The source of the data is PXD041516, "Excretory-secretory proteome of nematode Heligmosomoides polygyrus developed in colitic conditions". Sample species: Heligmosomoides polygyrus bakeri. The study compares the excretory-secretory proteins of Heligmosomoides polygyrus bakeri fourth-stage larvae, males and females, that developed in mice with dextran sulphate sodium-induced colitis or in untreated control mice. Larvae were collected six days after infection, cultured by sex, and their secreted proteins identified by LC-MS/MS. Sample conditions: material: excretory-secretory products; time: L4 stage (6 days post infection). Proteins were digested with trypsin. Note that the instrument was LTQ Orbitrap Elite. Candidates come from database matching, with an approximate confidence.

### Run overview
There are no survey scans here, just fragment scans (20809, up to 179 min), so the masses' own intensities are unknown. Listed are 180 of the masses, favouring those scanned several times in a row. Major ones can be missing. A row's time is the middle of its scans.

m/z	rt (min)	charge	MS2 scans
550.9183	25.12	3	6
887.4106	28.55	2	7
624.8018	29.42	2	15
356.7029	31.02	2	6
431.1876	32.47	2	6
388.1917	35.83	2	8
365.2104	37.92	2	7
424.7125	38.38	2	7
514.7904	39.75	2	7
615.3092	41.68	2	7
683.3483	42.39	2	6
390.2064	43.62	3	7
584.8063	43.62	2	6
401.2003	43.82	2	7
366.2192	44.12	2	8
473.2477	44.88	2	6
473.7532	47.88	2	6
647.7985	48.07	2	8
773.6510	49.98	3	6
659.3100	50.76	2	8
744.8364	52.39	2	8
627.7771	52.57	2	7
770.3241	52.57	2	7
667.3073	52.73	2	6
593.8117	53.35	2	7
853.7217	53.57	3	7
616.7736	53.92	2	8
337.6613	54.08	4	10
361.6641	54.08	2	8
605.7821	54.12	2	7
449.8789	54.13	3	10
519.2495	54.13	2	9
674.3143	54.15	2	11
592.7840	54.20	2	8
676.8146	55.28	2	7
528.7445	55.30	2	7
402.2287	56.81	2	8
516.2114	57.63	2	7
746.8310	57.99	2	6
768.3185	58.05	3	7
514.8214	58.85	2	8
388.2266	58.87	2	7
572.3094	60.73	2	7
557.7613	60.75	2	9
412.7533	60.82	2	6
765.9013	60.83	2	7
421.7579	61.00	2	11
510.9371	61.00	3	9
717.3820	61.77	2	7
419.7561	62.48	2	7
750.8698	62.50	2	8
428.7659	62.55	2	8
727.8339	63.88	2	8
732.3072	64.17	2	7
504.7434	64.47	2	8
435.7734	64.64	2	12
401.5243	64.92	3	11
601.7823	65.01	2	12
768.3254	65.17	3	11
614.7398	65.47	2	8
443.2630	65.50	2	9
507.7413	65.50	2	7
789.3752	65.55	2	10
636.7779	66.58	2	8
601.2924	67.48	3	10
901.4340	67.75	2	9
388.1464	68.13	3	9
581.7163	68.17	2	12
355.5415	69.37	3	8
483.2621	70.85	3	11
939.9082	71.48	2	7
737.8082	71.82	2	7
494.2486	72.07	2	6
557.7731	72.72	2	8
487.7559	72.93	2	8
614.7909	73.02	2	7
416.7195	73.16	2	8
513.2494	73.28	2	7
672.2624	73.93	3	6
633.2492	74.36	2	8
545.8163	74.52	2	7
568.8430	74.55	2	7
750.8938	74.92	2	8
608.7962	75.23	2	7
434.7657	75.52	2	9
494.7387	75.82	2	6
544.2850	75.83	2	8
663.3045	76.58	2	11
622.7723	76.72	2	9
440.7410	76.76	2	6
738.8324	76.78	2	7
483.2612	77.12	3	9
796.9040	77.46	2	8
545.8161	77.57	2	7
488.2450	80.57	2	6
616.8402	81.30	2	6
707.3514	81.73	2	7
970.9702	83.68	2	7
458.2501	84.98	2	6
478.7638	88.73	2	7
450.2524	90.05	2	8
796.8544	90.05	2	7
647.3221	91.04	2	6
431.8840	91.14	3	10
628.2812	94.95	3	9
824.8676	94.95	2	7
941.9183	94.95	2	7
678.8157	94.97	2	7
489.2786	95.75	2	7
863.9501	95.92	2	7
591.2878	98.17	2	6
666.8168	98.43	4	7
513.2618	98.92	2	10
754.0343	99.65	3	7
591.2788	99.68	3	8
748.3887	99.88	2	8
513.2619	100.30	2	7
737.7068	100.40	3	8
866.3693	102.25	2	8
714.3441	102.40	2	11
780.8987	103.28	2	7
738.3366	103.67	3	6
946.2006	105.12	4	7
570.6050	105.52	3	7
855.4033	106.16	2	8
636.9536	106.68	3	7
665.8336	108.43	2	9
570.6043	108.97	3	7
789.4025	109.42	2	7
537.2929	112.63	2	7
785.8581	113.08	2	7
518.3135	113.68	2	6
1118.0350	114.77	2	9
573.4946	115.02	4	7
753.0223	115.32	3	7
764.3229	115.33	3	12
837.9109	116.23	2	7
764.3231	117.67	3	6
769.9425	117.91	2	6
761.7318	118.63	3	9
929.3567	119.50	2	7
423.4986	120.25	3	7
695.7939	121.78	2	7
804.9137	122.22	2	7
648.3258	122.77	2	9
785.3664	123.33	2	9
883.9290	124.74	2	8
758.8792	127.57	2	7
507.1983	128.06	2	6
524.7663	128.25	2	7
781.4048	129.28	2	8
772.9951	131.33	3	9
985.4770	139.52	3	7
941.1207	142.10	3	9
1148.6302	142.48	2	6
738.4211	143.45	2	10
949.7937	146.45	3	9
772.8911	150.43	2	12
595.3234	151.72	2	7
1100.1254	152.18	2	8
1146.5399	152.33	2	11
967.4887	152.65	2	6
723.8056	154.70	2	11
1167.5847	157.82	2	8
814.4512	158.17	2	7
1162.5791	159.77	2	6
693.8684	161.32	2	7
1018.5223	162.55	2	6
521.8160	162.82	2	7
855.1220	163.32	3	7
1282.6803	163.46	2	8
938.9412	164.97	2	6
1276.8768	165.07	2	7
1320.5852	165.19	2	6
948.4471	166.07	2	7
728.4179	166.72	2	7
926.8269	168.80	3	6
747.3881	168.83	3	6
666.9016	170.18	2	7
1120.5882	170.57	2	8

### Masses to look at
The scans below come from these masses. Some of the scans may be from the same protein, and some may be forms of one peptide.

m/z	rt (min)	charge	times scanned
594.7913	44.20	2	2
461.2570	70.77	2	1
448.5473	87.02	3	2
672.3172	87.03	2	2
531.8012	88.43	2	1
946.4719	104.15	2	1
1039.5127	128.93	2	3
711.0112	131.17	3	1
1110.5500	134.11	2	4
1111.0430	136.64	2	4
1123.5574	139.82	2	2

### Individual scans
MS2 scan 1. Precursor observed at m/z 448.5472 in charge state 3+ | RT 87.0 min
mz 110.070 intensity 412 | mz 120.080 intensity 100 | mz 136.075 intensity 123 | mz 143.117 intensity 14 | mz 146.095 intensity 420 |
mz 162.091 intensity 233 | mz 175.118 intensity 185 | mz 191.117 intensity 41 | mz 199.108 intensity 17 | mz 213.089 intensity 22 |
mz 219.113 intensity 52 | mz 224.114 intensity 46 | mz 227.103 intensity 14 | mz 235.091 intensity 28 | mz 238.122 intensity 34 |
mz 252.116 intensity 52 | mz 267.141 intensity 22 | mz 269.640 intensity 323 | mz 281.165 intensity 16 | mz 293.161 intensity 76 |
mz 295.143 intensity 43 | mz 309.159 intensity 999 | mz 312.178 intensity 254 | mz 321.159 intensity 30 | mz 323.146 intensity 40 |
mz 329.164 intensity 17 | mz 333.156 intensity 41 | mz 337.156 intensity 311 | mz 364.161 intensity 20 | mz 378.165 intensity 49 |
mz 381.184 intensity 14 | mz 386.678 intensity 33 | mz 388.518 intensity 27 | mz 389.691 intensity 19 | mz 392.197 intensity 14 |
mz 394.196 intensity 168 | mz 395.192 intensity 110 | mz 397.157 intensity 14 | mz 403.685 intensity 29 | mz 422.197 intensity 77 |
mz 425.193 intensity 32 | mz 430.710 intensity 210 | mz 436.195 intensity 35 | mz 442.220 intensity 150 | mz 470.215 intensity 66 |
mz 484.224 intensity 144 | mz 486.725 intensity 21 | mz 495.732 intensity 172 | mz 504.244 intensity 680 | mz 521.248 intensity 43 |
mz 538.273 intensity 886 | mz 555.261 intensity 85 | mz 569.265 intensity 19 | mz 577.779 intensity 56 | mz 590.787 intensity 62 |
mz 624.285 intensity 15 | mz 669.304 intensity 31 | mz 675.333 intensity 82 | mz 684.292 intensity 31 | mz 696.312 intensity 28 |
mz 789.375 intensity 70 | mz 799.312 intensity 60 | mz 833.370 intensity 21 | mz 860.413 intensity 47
Sequences that fit:
  [Delta:H(2)C(2)]-YFFANHPEHR: 90%
Protein: GLOBIN domain-containing protein (HPBE_LOCUS21819, A0A183GH14)
Annotated peaks:
* 175.12 = y1
* 312.18 = y2
* 538.27 = y4
* 269.64 = y4^2+
* 675.33 = y5
* 789.38 = y6
* 395.19 = y6^2+
* 860.41 = y7
* 430.71 = y7^2+
* 504.24 = y8^2+
* 577.78 = y9^2+
* 337.16 = b2
* 484.22 = b3
* 555.26 = b4
* 669.30 = b5
* 403.69 = b6^2+
* 521.25 = y4-NH3
* 329.16 = y5-H2O^2+
* 386.68 = y6-NH3^2+
* 422.20 = y7-NH3^2+
* 495.73 = y8-NH3^2+
* 569.27 = y9-NH3^2+
* 162.09 = a1
* 309.16 = a2
* 191.12 = internal FA-CO
* 199.11 = internal PE-CO
* 219.11 = internal FA
* 227.10 = internal PE
* 295.14 = internal FF
* 323.15 = internal ANH
* 333.16 = internal FAN
* 364.16 = internal HPE
* 470.22 = internal FANH
* 110.07 = immonium H
* 120.08 = immonium F
* 136.08 = immonium Y

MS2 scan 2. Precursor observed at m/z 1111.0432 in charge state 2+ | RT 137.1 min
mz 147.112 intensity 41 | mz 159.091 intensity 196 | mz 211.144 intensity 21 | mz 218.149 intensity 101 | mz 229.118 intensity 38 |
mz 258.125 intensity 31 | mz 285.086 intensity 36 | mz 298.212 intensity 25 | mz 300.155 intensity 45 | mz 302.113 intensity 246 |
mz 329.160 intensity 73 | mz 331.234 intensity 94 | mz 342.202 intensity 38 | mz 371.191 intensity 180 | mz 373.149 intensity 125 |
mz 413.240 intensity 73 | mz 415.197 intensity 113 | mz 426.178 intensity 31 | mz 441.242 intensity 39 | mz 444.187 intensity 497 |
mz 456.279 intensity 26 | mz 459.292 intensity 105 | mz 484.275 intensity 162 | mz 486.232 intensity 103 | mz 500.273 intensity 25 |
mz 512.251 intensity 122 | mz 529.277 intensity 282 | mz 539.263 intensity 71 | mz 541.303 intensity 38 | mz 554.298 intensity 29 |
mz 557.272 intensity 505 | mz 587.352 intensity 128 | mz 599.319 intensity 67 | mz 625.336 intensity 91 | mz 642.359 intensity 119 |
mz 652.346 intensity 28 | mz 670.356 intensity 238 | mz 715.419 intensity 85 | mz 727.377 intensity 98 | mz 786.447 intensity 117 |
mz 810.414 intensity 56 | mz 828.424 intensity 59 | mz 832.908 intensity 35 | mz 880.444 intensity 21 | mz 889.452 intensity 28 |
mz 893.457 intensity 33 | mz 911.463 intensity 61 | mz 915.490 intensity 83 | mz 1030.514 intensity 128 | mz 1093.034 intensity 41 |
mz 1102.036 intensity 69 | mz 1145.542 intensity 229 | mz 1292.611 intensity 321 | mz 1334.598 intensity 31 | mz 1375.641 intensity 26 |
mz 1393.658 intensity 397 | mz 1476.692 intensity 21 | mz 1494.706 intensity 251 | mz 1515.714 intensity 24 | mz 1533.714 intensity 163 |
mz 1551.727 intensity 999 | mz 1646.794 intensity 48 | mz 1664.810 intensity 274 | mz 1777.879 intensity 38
Sequences that fit:
  AAWDLLGTTFN[Deamidated]DEAQQQLAK: 99%
Protein: GLOBIN domain-containing protein (HPBE_LOCUS21819, A0A183GH14)
Annotated peaks:
* 147.11 = y1
* 218.15 = y2
* 331.23 = y3
* 459.29 = y4
* 587.35 = y5
* 786.45 = y7
* 915.49 = y8
* 1030.51 = y9
* 1145.54 = y10
* 1292.61 = y11
* 1393.66 = y12
* 1494.71 = y13
* 1551.73 = y14
* 1664.81 = y15
* 832.91 = y15^2+
* 889.45 = y16^2+
* 329.16 = b3
* 444.19 = b4
* 557.27 = b5
* 670.36 = b6
* 727.38 = b7
* 828.42 = b8
* 1375.64 = y12-H2O
* 1476.69 = y13-H2O
* 1533.71 = y14-H2O
* 1646.79 = y15-H2O
* 880.44 = y16-H2O^2+
* 426.18 = b4-H2O
* 539.26 = b5-H2O
* 652.35 = b6-H2O
* 810.41 = b8-H2O
* 911.46 = b9-H2O
* 529.28 = a5
* 642.36 = a6
* 1102.04 = precursor-H2O^2+
* 229.12 = internal DL
* 258.13 = internal AW
* 302.11 = internal WD
* 342.20 = internal DLL
* 373.15 = internal AWD
* 415.20 = internal WDL
* 441.24 = internal QQLA
* 486.23 = internal AWDL
* 159.09 = immonium W

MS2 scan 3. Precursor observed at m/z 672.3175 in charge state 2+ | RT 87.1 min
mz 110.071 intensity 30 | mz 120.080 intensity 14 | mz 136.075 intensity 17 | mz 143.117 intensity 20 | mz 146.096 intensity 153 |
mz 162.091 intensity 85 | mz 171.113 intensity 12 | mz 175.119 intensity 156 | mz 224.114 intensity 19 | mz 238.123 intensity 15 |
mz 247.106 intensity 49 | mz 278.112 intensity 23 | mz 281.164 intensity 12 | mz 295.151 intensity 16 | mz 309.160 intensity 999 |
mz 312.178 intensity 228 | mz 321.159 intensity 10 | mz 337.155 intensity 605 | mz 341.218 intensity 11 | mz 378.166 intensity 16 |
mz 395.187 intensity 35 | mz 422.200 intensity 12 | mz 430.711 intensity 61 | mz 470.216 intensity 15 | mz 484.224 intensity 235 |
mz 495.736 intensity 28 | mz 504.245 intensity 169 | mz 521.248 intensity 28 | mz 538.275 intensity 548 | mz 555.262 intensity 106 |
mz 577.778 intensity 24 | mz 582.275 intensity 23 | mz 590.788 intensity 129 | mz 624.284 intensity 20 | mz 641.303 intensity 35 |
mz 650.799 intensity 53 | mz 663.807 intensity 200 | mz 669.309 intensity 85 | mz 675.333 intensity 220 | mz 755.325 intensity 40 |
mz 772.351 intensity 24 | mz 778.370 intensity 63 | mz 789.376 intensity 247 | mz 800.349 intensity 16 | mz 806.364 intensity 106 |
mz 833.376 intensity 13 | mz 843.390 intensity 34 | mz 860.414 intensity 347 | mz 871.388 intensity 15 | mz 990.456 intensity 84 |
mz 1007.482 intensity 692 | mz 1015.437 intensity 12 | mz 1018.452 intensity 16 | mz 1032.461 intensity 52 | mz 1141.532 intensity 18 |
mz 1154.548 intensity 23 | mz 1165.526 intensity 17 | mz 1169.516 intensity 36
The same neutral mass as scan 1, in a different charge state and at about the same time. Shared peaks include that scan's y2, y4, y5, y6, y7, y7^2+, y8^2+ and y9^2+.
Sequences that fit:
  [Delta:H(2)C(2)]-YFFANHPEHR: 85%
  something unlisted: 15%
Protein: GLOBIN domain-containing protein (HPBE_LOCUS21819, A0A183GH14)
Annotated peaks:
* 175.12 = y1
* 312.18 = y2
* 538.28 = y4
* 675.33 = y5
* 789.38 = y6
* 860.41 = y7
* 430.71 = y7^2+
* 1007.48 = y8
* 504.25 = y8^2+
* 1154.55 = y9
* 577.78 = y9^2+
* 337.16 = b2
* 484.22 = b3
* 555.26 = b4
* 669.31 = b5
* 806.36 = b6
* 1032.46 = b8
* 1169.52 = b9
* 295.15 = y2-NH3
* 521.25 = y4-NH3
* 772.35 = y6-NH3
* 843.39 = y7-NH3
* 422.20 = y7-NH3^2+
* 990.46 = y8-NH3
* 495.74 = y8-NH3^2+
* 1015.44 = b8-NH3
* 162.09 = a1
* 309.16 = a2
* 778.37 = a6
* 663.81 = precursor-NH3^2+
* 470.22 = internal FANH
* 110.07 = immonium H
* 120.08 = immonium F
* 136.08 = immonium Y

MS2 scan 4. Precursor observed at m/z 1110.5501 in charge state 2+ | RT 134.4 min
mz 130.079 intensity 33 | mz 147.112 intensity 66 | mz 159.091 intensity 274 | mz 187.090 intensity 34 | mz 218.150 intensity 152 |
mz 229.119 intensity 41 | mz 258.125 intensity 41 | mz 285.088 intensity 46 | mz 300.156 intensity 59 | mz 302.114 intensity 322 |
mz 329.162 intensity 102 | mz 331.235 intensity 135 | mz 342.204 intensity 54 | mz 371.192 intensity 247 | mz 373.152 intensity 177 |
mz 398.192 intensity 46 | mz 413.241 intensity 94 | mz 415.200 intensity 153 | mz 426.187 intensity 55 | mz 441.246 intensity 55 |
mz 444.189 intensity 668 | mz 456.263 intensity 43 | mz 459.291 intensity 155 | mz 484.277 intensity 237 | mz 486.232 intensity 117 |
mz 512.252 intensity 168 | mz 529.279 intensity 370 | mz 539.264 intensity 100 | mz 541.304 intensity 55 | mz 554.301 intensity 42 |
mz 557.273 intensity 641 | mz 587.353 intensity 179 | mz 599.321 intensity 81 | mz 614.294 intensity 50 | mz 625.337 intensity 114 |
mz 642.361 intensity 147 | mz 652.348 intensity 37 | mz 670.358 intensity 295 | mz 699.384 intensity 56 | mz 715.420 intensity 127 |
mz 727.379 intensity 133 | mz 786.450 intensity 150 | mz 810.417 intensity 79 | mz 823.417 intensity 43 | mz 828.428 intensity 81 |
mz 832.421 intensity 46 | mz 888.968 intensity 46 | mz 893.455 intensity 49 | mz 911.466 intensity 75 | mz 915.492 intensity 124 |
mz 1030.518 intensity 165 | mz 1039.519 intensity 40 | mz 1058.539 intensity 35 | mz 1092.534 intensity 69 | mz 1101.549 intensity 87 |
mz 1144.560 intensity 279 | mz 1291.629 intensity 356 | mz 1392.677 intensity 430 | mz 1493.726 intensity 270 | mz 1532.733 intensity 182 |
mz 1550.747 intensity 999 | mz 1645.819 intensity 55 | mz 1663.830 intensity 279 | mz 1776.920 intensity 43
Relative to scan 2, this peptide measures about 0.99 Da lighter. The peaks in common include scan 2's y1, y2, y3, y4, y5, y7, y8 and y9. Moved by the same mass: that scan's y10 to 1144.56, y11 to 1291.63, y12 to 1392.68, y13 to 1493.73, y14 to 1550.75.
Sequences that fit:
  AAWDLLGTTFNDEAQQQLAK: 99%
Protein: GLOBIN domain-containing protein (HPBE_LOCUS21819, A0A183GH14)
Annotated peaks:
* 147.11 = y1
* 218.15 = y2
* 331.24 = y3
* 459.29 = y4
* 587.35 = y5
* 786.45 = y7
* 915.49 = y8
* 1030.52 = y9
* 1144.56 = y10
* 1291.63 = y11
* 1392.68 = y12
* 1493.73 = y13
* 1550.75 = y14
* 1663.83 = y15
* 832.42 = y15^2+
* 1776.92 = y16
* 888.97 = y16^2+
* 1039.52 = y18^2+
* 329.16 = b3
* 444.19 = b4
* 557.27 = b5
* 670.36 = b6
* 727.38 = b7
* 828.43 = b8
* 1532.73 = y14-H2O
* 1645.82 = y15-H2O
* 823.42 = y15-H2O^2+
* 539.26 = b5-H2O
* 652.35 = b6-H2O
* 810.42 = b8-H2O
* 911.47 = b9-H2O
* 1058.54 = b10-H2O
* 529.28 = a5
* 642.36 = a6
* 699.38 = a7
* 1101.55 = precursor-H2O^2+
* 229.12 = internal DL
* 258.13 = internal AW
* 302.11 = internal WD
* 342.20 = internal DLL
* 373.15 = internal AWD
* 415.20 = internal WDL
* 441.25 = internal QQLA
* 159.09 = immonium W

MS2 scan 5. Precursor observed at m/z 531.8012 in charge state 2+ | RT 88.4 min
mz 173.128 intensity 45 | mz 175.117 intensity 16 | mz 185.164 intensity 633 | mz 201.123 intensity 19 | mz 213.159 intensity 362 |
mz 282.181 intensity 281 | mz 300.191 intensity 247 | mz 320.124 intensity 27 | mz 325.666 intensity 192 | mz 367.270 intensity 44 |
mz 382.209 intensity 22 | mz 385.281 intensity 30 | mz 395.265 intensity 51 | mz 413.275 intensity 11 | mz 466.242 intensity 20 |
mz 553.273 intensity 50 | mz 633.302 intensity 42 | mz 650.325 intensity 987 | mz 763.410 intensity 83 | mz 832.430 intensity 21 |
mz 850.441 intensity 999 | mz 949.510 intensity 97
Sequences that fit:
  IVSLPSSFGR: 99%
Protein: SCP domain-containing protein (HPBE_LOCUS8613, A0A3P7XQN6)
Annotated peaks:
* 175.12 = y1
* 466.24 = y4
* 553.27 = y5
* 650.33 = y6
* 325.67 = y6^2+
* 763.41 = y7
* 382.21 = y7^2+
* 850.44 = y8
* 949.51 = y9
* 213.16 = b2
* 300.19 = b3
* 413.28 = b4
* 633.30 = y6-NH3
* 832.43 = y8-H2O
* 282.18 = b3-H2O
* 395.27 = b4-H2O
* 185.16 = a2
* 385.28 = a4
* 173.13 = internal SL-CO
* 201.12 = internal SL

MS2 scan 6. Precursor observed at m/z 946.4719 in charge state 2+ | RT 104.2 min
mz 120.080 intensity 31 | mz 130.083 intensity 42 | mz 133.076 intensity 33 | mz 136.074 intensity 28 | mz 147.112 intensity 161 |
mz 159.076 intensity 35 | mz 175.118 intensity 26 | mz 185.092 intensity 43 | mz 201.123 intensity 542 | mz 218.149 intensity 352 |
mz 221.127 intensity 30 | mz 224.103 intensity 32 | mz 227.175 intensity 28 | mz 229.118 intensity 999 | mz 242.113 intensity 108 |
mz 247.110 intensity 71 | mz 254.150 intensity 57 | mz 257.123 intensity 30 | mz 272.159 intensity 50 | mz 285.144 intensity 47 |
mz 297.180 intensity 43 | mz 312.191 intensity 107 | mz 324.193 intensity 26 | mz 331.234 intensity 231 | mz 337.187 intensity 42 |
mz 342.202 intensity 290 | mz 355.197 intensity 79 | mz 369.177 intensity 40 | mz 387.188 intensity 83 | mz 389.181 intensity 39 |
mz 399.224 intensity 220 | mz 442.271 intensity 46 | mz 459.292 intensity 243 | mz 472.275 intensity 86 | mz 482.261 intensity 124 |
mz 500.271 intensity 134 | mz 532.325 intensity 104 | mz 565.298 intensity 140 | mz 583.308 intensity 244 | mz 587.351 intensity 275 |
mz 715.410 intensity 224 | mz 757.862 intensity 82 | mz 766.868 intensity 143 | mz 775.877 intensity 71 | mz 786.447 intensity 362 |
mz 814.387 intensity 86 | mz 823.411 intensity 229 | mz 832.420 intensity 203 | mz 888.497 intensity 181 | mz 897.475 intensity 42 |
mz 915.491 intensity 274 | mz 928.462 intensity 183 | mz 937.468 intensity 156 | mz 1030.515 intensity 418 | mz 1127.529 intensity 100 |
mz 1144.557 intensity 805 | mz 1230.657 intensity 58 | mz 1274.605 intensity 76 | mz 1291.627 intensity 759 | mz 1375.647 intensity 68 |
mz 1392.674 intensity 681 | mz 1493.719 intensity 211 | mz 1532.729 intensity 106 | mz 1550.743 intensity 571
Relative to scan 4, the neutral mass is about 328.16 Da lighter. Recurring here: scan 4's y8, y9, y10, y11, y12, y13, y14 and y15^2+. Moved by the same mass: that scan's b5 to 229.12 (b2 here), b6 to 342.20 (b3 here), b7 to 399.22 (b4 here), b8 to 500.27 (b5 here).
Sequences that fit:
  DLLGTTFNDEAQQQLAK: 99%
Protein: GLOBIN domain-containing protein (HPBE_LOCUS21819, A0A183GH14)
Annotated peaks:
* 147.11 = y1
* 218.15 = y2
* 331.23 = y3
* 459.29 = y4
* 587.35 = y5
* 715.41 = y6
* 786.45 = y7
* 915.49 = y8
* 1030.52 = y9
* 1144.56 = y10
* 1291.63 = y11
* 1392.67 = y12
* 1493.72 = y13
* 1550.74 = y14
* 775.88 = y14^2+
* 832.42 = y15^2+
* 229.12 = b2
* 342.20 = b3
* 399.22 = b4
* 500.27 = b5
* 442.27 = y4-NH3
* 897.48 = y8-H2O
* 1127.53 = y10-NH3
* 1274.61 = y11-NH3
* 1375.65 = y12-NH3
* 1532.73 = y14-H2O
* 766.87 = y14-H2O^2+
* 823.41 = y15-H2O^2+
* 324.19 = b3-H2O
* 482.26 = b5-H2O
* 583.31 = b6-H2O
* 201.12 = a2
* 472.28 = a5
* 937.47 = precursor-H2O^2+
* 159.08 = internal GT
* 227.18 = internal LL
* 254.15 = internal LGT-H2O
* 257.12 = internal QQ
* 272.16 = internal LGT
* 120.08 = immonium F

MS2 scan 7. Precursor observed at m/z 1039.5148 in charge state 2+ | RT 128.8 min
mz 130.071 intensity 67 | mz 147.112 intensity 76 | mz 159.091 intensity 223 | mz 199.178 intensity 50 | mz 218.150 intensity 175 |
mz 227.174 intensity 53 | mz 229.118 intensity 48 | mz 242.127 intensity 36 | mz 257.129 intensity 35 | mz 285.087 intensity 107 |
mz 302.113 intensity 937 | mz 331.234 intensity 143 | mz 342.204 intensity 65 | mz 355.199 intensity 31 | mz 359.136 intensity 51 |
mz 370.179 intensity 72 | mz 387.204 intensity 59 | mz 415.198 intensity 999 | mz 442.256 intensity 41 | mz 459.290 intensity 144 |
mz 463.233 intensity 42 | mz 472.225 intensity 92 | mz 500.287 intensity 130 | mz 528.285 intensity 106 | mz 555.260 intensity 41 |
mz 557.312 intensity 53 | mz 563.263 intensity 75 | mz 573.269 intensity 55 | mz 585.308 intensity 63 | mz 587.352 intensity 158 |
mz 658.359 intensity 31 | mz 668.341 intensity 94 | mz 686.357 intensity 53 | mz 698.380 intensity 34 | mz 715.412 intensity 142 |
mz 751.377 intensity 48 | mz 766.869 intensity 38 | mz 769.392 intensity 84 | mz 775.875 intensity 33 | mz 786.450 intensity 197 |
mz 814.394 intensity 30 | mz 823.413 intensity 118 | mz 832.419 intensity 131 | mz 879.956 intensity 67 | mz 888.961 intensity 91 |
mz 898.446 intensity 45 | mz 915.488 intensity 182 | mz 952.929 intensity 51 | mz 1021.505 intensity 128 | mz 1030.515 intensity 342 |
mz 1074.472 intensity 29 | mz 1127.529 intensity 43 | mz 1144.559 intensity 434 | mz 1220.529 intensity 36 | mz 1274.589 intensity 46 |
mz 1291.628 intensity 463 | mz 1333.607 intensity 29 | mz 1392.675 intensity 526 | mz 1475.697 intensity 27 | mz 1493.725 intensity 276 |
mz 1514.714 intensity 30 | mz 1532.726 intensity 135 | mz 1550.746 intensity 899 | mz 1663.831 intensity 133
Against scan 4, the neutral mass is about 142.07 Da lighter. Recurring here: scan 4's y10, y11, y12, y13, y14, y15, y15^2+ and y16^2+. Shifted by that mass: scan 4's b4 to 302.11 (b2 here), b5 to 415.20 (b3 here), b6 to 528.29 (b4 here), b7 to 585.31 (b5 here), b8 to 686.36 (b6 here).
Sequences that fit:
  WDLLGTTFNDEAQQQLAK: 98%
Protein: GLOBIN domain-containing protein (HPBE_LOCUS21819, A0A183GH14)
Annotated peaks:
* 147.11 = y1
* 218.15 = y2
* 331.23 = y3
* 459.29 = y4
* 587.35 = y5
* 715.41 = y6
* 786.45 = y7
* 915.49 = y8
* 1030.52 = y9
* 1144.56 = y10
* 1291.63 = y11
* 1392.68 = y12
* 1493.73 = y13
* 1550.75 = y14
* 775.88 = y14^2+
* 1663.83 = y15
* 832.42 = y15^2+
* 888.96 = y16^2+
* 302.11 = b2
* 415.20 = b3
* 528.29 = b4
* 585.31 = b5
* 686.36 = b6
* 698.38 = y6-NH3
* 1127.53 = y10-NH3
* 1532.73 = y14-H2O
* 766.87 = y14-H2O^2+
* 823.41 = y15-H2O^2+
* 879.96 = y16-H2O^2+
* 668.34 = b6-H2O
* 769.39 = b7-H2O
* 387.20 = a3
* 500.29 = a4
* 557.31 = a5
* 658.36 = a6
* 227.17 = internal LL
* 229.12 = internal DL
* 342.20 = internal DLL
* 159.09 = immonium W

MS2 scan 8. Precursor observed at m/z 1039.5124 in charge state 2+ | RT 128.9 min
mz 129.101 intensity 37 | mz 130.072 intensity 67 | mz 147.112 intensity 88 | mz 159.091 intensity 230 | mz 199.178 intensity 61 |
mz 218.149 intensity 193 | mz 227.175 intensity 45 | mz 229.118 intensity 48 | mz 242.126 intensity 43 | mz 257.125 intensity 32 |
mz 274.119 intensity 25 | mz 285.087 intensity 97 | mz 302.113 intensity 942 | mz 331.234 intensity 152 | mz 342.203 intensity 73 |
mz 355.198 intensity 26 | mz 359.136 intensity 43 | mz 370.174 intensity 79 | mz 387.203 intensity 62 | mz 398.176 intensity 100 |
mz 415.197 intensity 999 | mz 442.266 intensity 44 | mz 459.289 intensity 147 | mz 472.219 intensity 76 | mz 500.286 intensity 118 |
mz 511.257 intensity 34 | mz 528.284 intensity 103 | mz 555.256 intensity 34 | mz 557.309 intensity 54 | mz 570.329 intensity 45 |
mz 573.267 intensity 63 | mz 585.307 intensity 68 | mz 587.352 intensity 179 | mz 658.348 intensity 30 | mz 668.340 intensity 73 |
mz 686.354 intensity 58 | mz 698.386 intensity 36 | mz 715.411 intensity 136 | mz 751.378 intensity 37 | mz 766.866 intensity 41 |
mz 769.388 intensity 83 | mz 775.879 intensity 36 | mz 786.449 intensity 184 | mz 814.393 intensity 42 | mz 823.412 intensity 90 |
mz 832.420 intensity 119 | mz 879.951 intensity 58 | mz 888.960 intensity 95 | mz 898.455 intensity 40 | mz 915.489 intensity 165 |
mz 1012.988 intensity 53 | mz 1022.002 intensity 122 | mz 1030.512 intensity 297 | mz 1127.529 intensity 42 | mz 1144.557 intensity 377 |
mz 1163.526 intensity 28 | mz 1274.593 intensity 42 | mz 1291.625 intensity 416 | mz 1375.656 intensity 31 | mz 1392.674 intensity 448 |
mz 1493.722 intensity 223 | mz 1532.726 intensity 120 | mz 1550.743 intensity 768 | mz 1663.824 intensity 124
Same precursor as scan 7 and at about the same time. Recurring here: that scan's y11, y12, y13, y14, y14^2+, y15, y15^2+ and y16^2+.
Sequences that fit:
  WDLLGTTFNDEAQQQLAK: 99%
Protein: GLOBIN domain-containing protein (HPBE_LOCUS21819, A0A183GH14)
Annotated peaks:
* 147.11 = y1
* 218.15 = y2
* 331.23 = y3
* 459.29 = y4
* 587.35 = y5
* 715.41 = y6
* 786.45 = y7
* 915.49 = y8
* 1030.51 = y9
* 1144.56 = y10
* 1291.63 = y11
* 1392.67 = y12
* 1493.72 = y13
* 1550.74 = y14
* 775.88 = y14^2+
* 1663.82 = y15
* 832.42 = y15^2+
* 888.96 = y16^2+
* 302.11 = b2
* 415.20 = b3
* 528.28 = b4
* 585.31 = b5
* 686.35 = b6
* 1163.53 = b10
* 129.10 = y1-H2O
* 442.27 = y4-NH3
* 570.33 = y5-NH3
* 698.39 = y6-NH3
* 898.46 = y8-NH3
* 1127.53 = y10-NH3
* 1375.66 = y12-NH3
* 1532.73 = y14-H2O
* 766.87 = y14-H2O^2+
* 823.41 = y15-H2O^2+
* 879.95 = y16-H2O^2+
* 668.34 = b6-H2O
* 769.39 = b7-H2O
* 274.12 = a2
* 387.20 = a3
* 500.29 = a4
* 557.31 = a5
* 199.18 = internal LL-CO
* 227.18 = internal LL
* 229.12 = internal DL
* 257.13 = internal QQ
* 342.20 = internal DLL
* 159.09 = immonium W

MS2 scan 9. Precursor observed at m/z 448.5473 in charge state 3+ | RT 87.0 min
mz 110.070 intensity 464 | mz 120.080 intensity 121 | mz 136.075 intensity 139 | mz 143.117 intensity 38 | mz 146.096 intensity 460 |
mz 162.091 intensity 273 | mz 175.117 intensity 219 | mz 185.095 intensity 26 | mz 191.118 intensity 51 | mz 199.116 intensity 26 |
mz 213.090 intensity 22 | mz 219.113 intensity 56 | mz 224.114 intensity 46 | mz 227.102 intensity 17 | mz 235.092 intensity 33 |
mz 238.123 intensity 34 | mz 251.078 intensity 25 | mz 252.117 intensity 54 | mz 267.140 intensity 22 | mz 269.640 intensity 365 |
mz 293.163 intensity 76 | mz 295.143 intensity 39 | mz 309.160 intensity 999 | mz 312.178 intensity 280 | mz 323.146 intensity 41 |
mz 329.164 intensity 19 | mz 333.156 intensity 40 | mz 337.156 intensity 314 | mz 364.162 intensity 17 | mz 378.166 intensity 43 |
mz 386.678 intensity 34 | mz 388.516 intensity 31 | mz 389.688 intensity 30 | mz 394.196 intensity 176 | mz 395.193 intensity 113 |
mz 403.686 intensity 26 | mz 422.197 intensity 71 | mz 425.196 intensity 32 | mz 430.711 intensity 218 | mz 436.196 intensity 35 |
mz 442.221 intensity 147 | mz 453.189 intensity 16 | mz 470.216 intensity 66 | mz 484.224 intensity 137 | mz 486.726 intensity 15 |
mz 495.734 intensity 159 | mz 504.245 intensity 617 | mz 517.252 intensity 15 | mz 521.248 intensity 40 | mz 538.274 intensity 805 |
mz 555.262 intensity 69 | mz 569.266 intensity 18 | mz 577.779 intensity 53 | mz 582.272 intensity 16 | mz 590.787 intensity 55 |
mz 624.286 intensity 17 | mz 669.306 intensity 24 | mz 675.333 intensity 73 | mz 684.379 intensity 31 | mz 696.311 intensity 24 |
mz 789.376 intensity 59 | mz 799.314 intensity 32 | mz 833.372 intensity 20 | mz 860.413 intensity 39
The same precursor as scan 1 and at about the same time. Shared peaks include scan 1's y4^2+, y5, y6, y6^2+, y7, y7^2+, y8^2+ and y9^2+.
Sequences that fit:
  [Delta:H(2)C(2)]-YFFANHPEHR: 90%
Protein: GLOBIN domain-containing protein (HPBE_LOCUS21819, A0A183GH14)
Annotated peaks:
* 175.12 = y1
* 312.18 = y2
* 538.27 = y4
* 269.64 = y4^2+
* 675.33 = y5
* 789.38 = y6
* 395.19 = y6^2+
* 860.41 = y7
* 430.71 = y7^2+
* 504.25 = y8^2+
* 577.78 = y9^2+
* 337.16 = b2
* 484.22 = b3
* 555.26 = b4
* 669.31 = b5
* 403.69 = b6^2+
* 521.25 = y4-NH3
* 329.16 = y5-H2O^2+
* 386.68 = y6-NH3^2+
* 422.20 = y7-NH3^2+
* 495.73 = y8-NH3^2+
* 569.27 = y9-NH3^2+
* 162.09 = a1
* 309.16 = a2
* 191.12 = internal FA-CO
* 219.11 = internal FA
* 227.10 = internal PE
* 295.14 = internal FF
* 323.15 = internal ANH
* 333.16 = internal FAN
* 364.16 = internal HPE
* 470.22 = internal FANH
* 110.07 = immonium H
* 120.08 = immonium F
* 136.08 = immonium Y

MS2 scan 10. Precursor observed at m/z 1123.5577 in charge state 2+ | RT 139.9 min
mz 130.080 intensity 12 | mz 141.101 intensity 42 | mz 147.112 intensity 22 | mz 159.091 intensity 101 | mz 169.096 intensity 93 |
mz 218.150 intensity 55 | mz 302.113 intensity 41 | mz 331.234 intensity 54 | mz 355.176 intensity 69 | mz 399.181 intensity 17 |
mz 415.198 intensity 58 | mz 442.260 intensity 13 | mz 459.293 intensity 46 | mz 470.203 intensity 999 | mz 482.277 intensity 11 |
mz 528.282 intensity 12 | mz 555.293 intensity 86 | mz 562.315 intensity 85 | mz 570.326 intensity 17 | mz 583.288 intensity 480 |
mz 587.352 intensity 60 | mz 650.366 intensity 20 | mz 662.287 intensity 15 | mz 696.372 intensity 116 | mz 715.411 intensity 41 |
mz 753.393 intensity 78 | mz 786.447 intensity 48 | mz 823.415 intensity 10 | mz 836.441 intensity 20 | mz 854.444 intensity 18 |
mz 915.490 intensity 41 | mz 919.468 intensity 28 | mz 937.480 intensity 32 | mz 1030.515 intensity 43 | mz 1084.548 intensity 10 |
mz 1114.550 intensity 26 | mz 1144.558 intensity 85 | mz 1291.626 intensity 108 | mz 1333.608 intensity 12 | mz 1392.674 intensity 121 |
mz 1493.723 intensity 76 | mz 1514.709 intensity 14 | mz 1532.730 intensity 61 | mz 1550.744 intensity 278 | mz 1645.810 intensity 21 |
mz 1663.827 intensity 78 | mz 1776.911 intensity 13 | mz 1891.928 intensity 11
Against scan 4, the neutral mass is about 26.02 Da heavier. Recurring here: scan 4's y9, y10, y11, y12, y13, y14, y15 and y16. Moved by the same mass: scan 4's b3 to 355.18, b4 to 470.20, b5 to 583.29, b6 to 696.37, b7 to 753.39.
Sequences that fit:
  [Delta:H(2)C(2)]-AAWDLLGTTFNDEAQQQLAK: 90%
Protein: GLOBIN domain-containing protein (HPBE_LOCUS21819, A0A183GH14)
Annotated peaks:
* 147.11 = y1
* 218.15 = y2
* 331.23 = y3
* 459.29 = y4
* 587.35 = y5
* 715.41 = y6
* 786.45 = y7
* 915.49 = y8
* 1030.52 = y9
* 1144.56 = y10
* 1291.63 = y11
* 1392.67 = y12
* 1493.72 = y13
* 1550.74 = y14
* 1663.83 = y15
* 1776.91 = y16
* 1891.93 = y17
* 169.10 = b2
* 355.18 = b3
* 470.20 = b4
* 583.29 = b5
* 696.37 = b6
* 753.39 = b7
* 854.44 = b8
* 570.33 = y5-NH3
* 1532.73 = y14-H2O
* 1645.81 = y15-H2O
* 823.42 = y15-H2O^2+
* 937.48 = b9-H2O
* 1084.55 = b10-H2O
* 141.10 = a2
* 555.29 = a5
* 1114.55 = precursor-H2O^2+
* 302.11 = internal WD
* 415.20 = internal WDL
* 528.28 = internal WDLL
* 159.09 = immonium W

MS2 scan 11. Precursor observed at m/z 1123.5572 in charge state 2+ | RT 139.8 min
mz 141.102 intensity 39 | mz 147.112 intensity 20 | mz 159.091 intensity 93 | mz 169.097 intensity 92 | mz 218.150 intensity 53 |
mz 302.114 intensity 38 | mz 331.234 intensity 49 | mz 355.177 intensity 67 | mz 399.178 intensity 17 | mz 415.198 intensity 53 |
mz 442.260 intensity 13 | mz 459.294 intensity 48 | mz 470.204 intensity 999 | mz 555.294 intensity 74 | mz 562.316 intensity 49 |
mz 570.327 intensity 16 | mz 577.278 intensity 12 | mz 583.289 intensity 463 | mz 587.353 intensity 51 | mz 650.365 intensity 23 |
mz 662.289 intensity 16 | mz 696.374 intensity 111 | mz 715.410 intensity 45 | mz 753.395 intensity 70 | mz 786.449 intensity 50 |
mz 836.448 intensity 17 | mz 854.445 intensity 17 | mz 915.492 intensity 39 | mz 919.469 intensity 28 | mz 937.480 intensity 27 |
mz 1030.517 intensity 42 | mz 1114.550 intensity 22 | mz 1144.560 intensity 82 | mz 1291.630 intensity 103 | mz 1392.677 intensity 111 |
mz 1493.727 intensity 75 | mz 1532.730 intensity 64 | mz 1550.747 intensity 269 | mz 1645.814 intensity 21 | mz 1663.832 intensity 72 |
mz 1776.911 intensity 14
The same precursor as scan 10 and at about the same time. Shared peaks include that scan's y9, y10, y11, y12, y13, y14, y15 and y16.
Sequences that fit:
  [Delta:H(2)C(2)]-AAWDLLGTTFNDEAQQQLAK: 90%
Protein: GLOBIN domain-containing protein (HPBE_LOCUS21819, A0A183GH14)
Annotated peaks:
* 147.11 = y1
* 218.15 = y2
* 331.23 = y3
* 459.29 = y4
* 587.35 = y5
* 715.41 = y6
* 786.45 = y7
* 915.49 = y8
* 1030.52 = y9
* 1144.56 = y10
* 1291.63 = y11
* 1392.68 = y12
* 1493.73 = y13
* 1550.75 = y14
* 1663.83 = y15
* 1776.91 = y16
* 169.10 = b2
* 355.18 = b3
* 470.20 = b4
* 583.29 = b5
* 696.37 = b6
* 753.40 = b7
* 854.45 = b8
* 570.33 = y5-NH3
* 1532.73 = y14-H2O
* 1645.81 = y15-H2O
* 937.48 = b9-H2O
* 141.10 = a2
* 555.29 = a5
* 1114.55 = precursor-H2O^2+
* 302.11 = internal WD
* 415.20 = internal WDL
* 159.09 = immonium W

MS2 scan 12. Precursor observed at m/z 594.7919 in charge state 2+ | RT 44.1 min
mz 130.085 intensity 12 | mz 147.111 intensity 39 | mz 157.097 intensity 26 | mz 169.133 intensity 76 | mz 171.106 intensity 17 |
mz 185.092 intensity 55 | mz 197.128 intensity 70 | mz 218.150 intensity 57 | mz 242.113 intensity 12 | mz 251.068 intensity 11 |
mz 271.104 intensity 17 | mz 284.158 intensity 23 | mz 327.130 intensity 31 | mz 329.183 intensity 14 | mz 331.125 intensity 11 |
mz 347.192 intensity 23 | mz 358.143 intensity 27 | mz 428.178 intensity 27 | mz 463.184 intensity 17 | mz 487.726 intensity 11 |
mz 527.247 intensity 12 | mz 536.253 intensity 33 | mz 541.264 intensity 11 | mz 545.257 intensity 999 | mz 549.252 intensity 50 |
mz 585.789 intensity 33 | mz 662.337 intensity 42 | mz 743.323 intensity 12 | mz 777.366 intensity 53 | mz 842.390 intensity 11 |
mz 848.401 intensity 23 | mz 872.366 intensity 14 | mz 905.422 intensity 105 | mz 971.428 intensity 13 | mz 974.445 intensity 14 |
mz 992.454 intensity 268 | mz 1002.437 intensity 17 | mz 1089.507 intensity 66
Sequences that fit:
  VPSGADISDEAK: 99%
Protein: SCP domain-containing protein (HPBE_LOCUS8613, A0A3P7XQN6)
Annotated peaks:
* 147.11 = y1
* 218.15 = y2
* 347.19 = y3
* 549.25 = y5
* 662.34 = y6
* 777.37 = y7
* 848.40 = y8
* 905.42 = y9
* 992.45 = y10
* 1089.51 = y11
* 545.26 = y11^2+
* 197.13 = b2
* 284.16 = b3
* 527.25 = b6
* 842.39 = b9
* 971.43 = b10
* 130.09 = y1-NH3
* 329.18 = y3-H2O
* 974.45 = y10-H2O
* 487.73 = y10-H2O^2+
* 536.25 = y11-H2O^2+
* 169.13 = a2
* 585.79 = precursor-H2O^2+
* 157.10 = internal PS-CO
* 185.09 = internal PS
* 242.11 = internal PSG
* 331.13 = internal SGAD
* 428.18 = internal PSGAD
* 541.26 = internal PSGADI

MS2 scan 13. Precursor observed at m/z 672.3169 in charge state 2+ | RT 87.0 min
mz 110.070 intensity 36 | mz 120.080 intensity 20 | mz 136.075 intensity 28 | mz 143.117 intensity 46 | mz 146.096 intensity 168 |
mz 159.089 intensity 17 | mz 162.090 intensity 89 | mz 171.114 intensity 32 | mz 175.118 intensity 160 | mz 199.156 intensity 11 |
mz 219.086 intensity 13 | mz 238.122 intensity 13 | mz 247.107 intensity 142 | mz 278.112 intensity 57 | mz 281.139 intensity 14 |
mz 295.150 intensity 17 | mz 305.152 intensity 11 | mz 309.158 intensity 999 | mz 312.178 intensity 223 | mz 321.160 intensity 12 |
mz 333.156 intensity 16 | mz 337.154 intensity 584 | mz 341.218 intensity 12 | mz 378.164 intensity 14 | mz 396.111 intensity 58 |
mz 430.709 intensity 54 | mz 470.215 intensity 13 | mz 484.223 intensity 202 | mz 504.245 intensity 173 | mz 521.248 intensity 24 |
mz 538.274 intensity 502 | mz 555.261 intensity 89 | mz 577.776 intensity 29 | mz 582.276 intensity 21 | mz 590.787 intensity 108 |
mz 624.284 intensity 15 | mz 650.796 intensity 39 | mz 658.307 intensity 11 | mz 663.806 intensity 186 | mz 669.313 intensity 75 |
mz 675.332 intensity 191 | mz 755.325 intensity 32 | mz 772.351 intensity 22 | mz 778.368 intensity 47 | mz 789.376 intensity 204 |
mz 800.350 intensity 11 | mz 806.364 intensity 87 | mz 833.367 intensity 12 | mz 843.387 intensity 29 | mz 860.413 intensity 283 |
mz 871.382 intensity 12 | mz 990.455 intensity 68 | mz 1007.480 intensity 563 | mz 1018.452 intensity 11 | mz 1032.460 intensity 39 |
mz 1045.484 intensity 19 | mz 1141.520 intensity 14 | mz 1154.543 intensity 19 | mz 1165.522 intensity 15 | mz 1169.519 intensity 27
Same neutral mass as scan 1, at another charge and at about the same time. The peaks in common include scan 1's y2, y4, y5, y6, y7, y7^2+, y8^2+ and y9^2+.
Sequences that fit:
  [Delta:H(2)C(2)]-YFFANHPEHR: 85%
  something unlisted: 15%
Protein: GLOBIN domain-containing protein (HPBE_LOCUS21819, A0A183GH14)
Annotated peaks:
* 175.12 = y1
* 312.18 = y2
* 538.27 = y4
* 675.33 = y5
* 789.38 = y6
* 860.41 = y7
* 430.71 = y7^2+
* 1007.48 = y8
* 504.25 = y8^2+
* 1154.54 = y9
* 577.78 = y9^2+
* 337.15 = b2
* 484.22 = b3
* 555.26 = b4
* 806.36 = b6
* 1032.46 = b8
* 1169.52 = b9
* 295.15 = y2-NH3
* 521.25 = y4-NH3
* 658.31 = y5-NH3
* 772.35 = y6-NH3
* 843.39 = y7-NH3
* 990.46 = y8-NH3
* 162.09 = a1
* 309.16 = a2
* 778.37 = a6
* 1141.52 = a9
* 663.81 = precursor-NH3^2+
* 333.16 = internal FAN
* 470.22 = internal FANH
* 110.07 = immonium H
* 120.08 = immonium F
* 136.08 = immonium Y

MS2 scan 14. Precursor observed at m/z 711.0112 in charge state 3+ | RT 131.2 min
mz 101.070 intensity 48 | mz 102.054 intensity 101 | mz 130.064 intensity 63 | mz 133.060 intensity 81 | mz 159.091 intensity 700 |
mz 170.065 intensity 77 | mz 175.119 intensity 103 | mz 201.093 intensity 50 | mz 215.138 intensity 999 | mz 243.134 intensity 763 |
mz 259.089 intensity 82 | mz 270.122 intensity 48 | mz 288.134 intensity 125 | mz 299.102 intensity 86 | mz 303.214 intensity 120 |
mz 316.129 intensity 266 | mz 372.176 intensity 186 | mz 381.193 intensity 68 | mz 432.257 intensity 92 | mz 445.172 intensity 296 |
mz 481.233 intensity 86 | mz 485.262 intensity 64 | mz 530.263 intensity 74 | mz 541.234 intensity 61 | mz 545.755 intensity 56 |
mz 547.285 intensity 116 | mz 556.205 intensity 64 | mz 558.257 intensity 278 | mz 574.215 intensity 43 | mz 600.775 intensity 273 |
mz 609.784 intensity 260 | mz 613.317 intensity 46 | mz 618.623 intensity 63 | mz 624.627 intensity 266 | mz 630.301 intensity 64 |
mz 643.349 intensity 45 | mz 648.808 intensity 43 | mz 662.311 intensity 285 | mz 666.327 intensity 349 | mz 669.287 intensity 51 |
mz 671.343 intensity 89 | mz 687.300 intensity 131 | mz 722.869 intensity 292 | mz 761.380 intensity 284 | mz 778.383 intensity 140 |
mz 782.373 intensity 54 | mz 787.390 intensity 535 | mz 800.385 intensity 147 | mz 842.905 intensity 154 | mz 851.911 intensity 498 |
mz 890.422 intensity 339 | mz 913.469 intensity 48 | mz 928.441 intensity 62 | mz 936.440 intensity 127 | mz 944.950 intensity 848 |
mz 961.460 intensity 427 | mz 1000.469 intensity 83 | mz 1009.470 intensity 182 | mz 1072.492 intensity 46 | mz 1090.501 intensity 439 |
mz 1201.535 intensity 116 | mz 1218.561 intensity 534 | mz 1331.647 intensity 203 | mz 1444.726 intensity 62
Sequences that fit:
  LEWEELIQEAEVDDEKR: 99%
Protein: Follistatin-like domain-containing protein (A0A8L8JYV7)
Annotated peaks:
* 175.12 = y1
* 303.21 = y2
* 432.26 = y3
* 547.29 = y4
* 662.31 = y5
* 761.38 = y6
* 381.19 = y6^2+
* 890.42 = y7
* 961.46 = y8
* 481.23 = y8^2+
* 1090.50 = y9
* 545.76 = y9^2+
* 1218.56 = y10
* 609.78 = y10^2+
* 1331.65 = y11
* 666.33 = y11^2+
* 1444.73 = y12
* 722.87 = y12^2+
* 787.39 = y13^2+
* 851.91 = y14^2+
* 944.95 = y15^2+
* 630.30 = y15^3+
* 1009.47 = y16^2+
* 243.13 = b2
* 558.26 = b4
* 687.30 = b5
* 800.39 = b6
* 913.47 = b7
* 530.26 = y4-NH3
* 1072.49 = y9-H2O
* 1201.54 = y10-NH3
* 600.78 = y10-H2O^2+
* 778.38 = y13-H2O^2+
* 842.91 = y14-H2O^2+
* 936.44 = y15-NH3^2+
* 1000.47 = y16-H2O^2+
* 669.29 = b5-H2O
* 782.37 = b6-H2O
* 215.14 = a2
* 288.13 = internal EW-CO
* 316.13 = internal EW
* 372.18 = internal EEL
* 445.17 = internal EWE
* 485.26 = internal EELI
* 574.22 = internal EWEE
* 101.07 = immonium Q
* 102.05 = immonium E
* 159.09 = immonium W

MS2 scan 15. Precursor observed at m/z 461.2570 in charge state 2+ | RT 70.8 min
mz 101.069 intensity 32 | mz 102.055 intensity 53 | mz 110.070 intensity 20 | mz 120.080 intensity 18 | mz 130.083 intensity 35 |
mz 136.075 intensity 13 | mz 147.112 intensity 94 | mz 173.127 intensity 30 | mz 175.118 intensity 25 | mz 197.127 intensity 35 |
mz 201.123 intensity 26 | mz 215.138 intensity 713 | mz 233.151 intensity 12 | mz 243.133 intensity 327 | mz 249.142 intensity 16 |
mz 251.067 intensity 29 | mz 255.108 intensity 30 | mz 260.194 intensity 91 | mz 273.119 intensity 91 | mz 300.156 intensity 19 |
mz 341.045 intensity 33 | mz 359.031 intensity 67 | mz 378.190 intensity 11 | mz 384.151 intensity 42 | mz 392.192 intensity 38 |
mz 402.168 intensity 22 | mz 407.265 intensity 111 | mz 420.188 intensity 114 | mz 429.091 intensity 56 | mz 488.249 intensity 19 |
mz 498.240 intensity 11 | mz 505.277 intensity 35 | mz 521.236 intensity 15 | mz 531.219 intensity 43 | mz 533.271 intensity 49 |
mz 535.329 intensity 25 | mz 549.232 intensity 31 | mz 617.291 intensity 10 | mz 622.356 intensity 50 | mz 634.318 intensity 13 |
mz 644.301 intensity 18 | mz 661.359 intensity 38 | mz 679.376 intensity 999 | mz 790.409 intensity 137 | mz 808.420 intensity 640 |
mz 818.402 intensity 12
Sequences that fit:
  LEGSQFLK: 99%
Protein: SCP domain-containing protein (HPBE_LOCUS8613, A0A3P7XQN6)
Annotated peaks:
* 147.11 = y1
* 260.19 = y2
* 407.27 = y3
* 535.33 = y4
* 622.36 = y5
* 679.38 = y6
* 808.42 = y7
* 243.13 = b2
* 300.16 = b3
* 661.36 = y6-H2O
* 790.41 = y7-H2O
* 644.30 = b6-H2O
* 215.14 = a2
* 255.11 = internal GSQ-H2O
* 273.12 = internal GSQ
* 420.19 = internal GSQF
* 102.06 = immonium E
* 120.08 = immonium F

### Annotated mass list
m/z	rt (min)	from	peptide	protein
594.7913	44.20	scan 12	VPSGADISDEAK	SCP domain-containing protein (A0A3P7XQN6)
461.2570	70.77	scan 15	LEGSQFLK	SCP domain-containing protein (A0A3P7XQN6)
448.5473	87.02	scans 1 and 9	[Delta:H(2)C(2)]-YFFANHPEHR	GLOBIN domain-containing protein (A0A183GH14)
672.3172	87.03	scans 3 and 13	[Delta:H(2)C(2)]-YFFANHPEHR	GLOBIN domain-containing protein (A0A183GH14)
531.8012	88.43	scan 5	IVSLPSSFGR	SCP domain-containing protein (A0A3P7XQN6)
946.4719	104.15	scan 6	DLLGTTFNDEAQQQLAK	GLOBIN domain-containing protein (A0A183GH14)
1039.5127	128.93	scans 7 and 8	WDLLGTTFNDEAQQQLAK	GLOBIN domain-containing protein (A0A183GH14)
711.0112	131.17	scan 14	LEWEELIQEAEVDDEKR	Follistatin-like domain-containing protein (A0A8L8JYV7)
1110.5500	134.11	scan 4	AAWDLLGTTFNDEAQQQLAK	GLOBIN domain-containing protein (A0A183GH14)
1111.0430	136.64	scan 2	AAWDLLGTTFN[Deamidated]DEAQQQLAK	GLOBIN domain-containing protein (A0A183GH14)
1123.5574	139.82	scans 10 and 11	[Delta:H(2)C(2)]-AAWDLLGTTFNDEAQQQLAK	GLOBIN domain-containing protein (A0A183GH14)

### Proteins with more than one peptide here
- Scans 1, 2, 3, 4, 6, 7, 8, 9, 10, 11 and 13: 4 peptides of GLOBIN domain-containing protein (HPBE_LOCUS21819, A0A183GH14). These scans cover residues 56-65 and 154-173 of its 179 residues.
- Scans 5, 12 and 15: 3 peptides of SCP domain-containing protein (HPBE_LOCUS8613, A0A3P7XQN6). These scans cover residues 49-56, 67-76 and 83-94 of its 213 residues.